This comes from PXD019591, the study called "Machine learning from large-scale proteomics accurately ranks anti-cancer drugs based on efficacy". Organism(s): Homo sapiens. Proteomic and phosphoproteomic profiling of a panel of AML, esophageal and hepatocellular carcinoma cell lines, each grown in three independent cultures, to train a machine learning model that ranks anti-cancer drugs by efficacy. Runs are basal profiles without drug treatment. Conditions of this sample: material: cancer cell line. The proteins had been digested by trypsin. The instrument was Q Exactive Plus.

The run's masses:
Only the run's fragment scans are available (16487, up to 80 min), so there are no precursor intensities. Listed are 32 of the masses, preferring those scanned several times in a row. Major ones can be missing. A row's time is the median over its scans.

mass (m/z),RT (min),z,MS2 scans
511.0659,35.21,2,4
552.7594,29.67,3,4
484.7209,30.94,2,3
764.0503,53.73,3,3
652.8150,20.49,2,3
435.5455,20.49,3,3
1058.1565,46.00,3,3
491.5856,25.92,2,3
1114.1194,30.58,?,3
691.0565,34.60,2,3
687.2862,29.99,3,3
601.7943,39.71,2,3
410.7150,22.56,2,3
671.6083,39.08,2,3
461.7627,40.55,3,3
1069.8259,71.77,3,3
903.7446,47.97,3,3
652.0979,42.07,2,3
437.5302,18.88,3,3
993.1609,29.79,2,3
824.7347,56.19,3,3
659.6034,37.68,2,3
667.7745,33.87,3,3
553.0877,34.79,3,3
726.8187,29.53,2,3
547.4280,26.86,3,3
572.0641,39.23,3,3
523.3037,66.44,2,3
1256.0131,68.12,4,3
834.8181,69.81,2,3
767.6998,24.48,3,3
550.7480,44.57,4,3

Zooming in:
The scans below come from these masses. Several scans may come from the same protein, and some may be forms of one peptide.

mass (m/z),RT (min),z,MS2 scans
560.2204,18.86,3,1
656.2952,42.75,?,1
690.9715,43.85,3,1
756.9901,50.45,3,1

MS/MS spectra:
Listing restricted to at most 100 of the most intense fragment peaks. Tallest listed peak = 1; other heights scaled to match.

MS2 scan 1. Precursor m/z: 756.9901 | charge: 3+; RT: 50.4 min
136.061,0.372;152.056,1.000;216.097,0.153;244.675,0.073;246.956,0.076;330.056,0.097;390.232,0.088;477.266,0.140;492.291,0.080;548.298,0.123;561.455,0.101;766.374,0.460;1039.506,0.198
Ranking: {"SS(ph)PC(cam)LSTASQMSSVSMASGSVK": 0.30, "S(ph)SPC(cam)LSTASQMSSVSMASGSVK": 0.10, "SSPC(cam)LS(ph)TASQMSSVSMASGSVK": 0.10, "SSPC(cam)LSTAS(ph)QMSSVSMASGSVK": 0.05}
The site of the modification is ambiguous.
From: Calmodulin-regulated spectrin-associated protein 1 (CAMSAP1, Q5T5Y3), if the peptide is right
Annotation (best match): 390.232 = y4, 477.266 = y5, 548.298 = y6, 766.374 = y8, 1039.506 = y11, 216.097 = int ASG

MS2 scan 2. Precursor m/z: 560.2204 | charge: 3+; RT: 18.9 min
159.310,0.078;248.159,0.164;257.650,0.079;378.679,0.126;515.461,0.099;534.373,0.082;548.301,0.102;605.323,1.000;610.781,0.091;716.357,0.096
Ranking: {"ASS(ph)HSS(ph)QTQGGGSVTK": 0.10, "AS(ph)SHSS(ph)QTQGGGSVTK": 0.10, "ASSHS(ph)S(ph)QTQGGGSVTK": 0.10, "AS(ph)SHS(ph)SQTQGGGSVTK": 0.10}
The site of the modification is ambiguous.
From: Prelamin-A/C (LMNA, P02545), if the peptide is right
Annotation (best match): 248.159 = y2, 548.301 = y6, 605.323 = y7, 716.357 = y8-17

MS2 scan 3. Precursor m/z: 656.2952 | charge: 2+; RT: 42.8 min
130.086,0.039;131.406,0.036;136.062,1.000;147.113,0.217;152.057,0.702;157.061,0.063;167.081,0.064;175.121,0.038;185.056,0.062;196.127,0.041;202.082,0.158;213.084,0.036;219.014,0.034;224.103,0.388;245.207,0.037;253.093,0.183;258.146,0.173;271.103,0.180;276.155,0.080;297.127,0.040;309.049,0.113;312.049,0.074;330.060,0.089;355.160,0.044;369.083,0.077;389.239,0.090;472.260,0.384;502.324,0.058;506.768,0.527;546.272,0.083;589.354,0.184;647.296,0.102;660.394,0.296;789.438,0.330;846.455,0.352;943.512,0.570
Ranking: {"NSS(ph)PGEASLLEK": 0.99}
From: Nucleolar protein 8 (NOL8, Q76FK4)
Annotation: 147.113 = y1, 276.155 = y2, 389.239 = y3, 502.324 = y4, 589.354 = y5, 660.394 = y6, 789.438 = y7, 846.455 = y8, 943.512 = y9, 472.260 = y9(2+), 202.082 = b2, 369.083 = b3, 130.086 = y1-17, 258.146 = y2-18, 506.768 = y10-98(2+), 185.056 = b2-17, 271.103 = b3-98, 647.296 = prec-18(2+), 355.160 = int PGEA

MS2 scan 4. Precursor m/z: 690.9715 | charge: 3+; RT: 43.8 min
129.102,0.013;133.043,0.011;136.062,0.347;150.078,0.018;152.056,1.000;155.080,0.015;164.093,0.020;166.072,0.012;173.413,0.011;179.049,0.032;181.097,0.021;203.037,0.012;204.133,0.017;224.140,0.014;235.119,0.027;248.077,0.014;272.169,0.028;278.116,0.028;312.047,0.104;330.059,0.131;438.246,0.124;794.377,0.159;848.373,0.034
Ranking: {"T(ph)PTDPGLDSALEPSGDPHGK": 0.45, "TPTDPGLDS(ph)ALEPSGDPHGK": 0.05, "TPT(ph)DPGLDSALEPSGDPHGK": 0.05}
The site of the modification is ambiguous.
From: Calmodulin-regulated spectrin-associated protein 1 (CAMSAP1, Q5T5Y3), if the peptide is right
Annotation (best match): 204.133 = y2, 438.246 = y4, 794.377 = y8, 129.102 = y1-18, 181.097 = b2-98

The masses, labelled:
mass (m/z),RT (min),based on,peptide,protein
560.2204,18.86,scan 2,ASS(ph)HSS(ph)QTQGGGSVTK (only a guess),"LMNA, if the peptide is right"
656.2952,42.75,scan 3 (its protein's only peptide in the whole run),NSS(ph)PGEASLLEK,NOL8 (rests on one peptide)
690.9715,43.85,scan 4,T(ph)PTDPGLDSALEPSGDPHGK (only a guess),"CAMSAP1, if the peptide is right"
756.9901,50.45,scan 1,SS(ph)PC(cam)LSTASQMSSVSMASGSVK (only a guess),"CAMSAP1, if the peptide is right"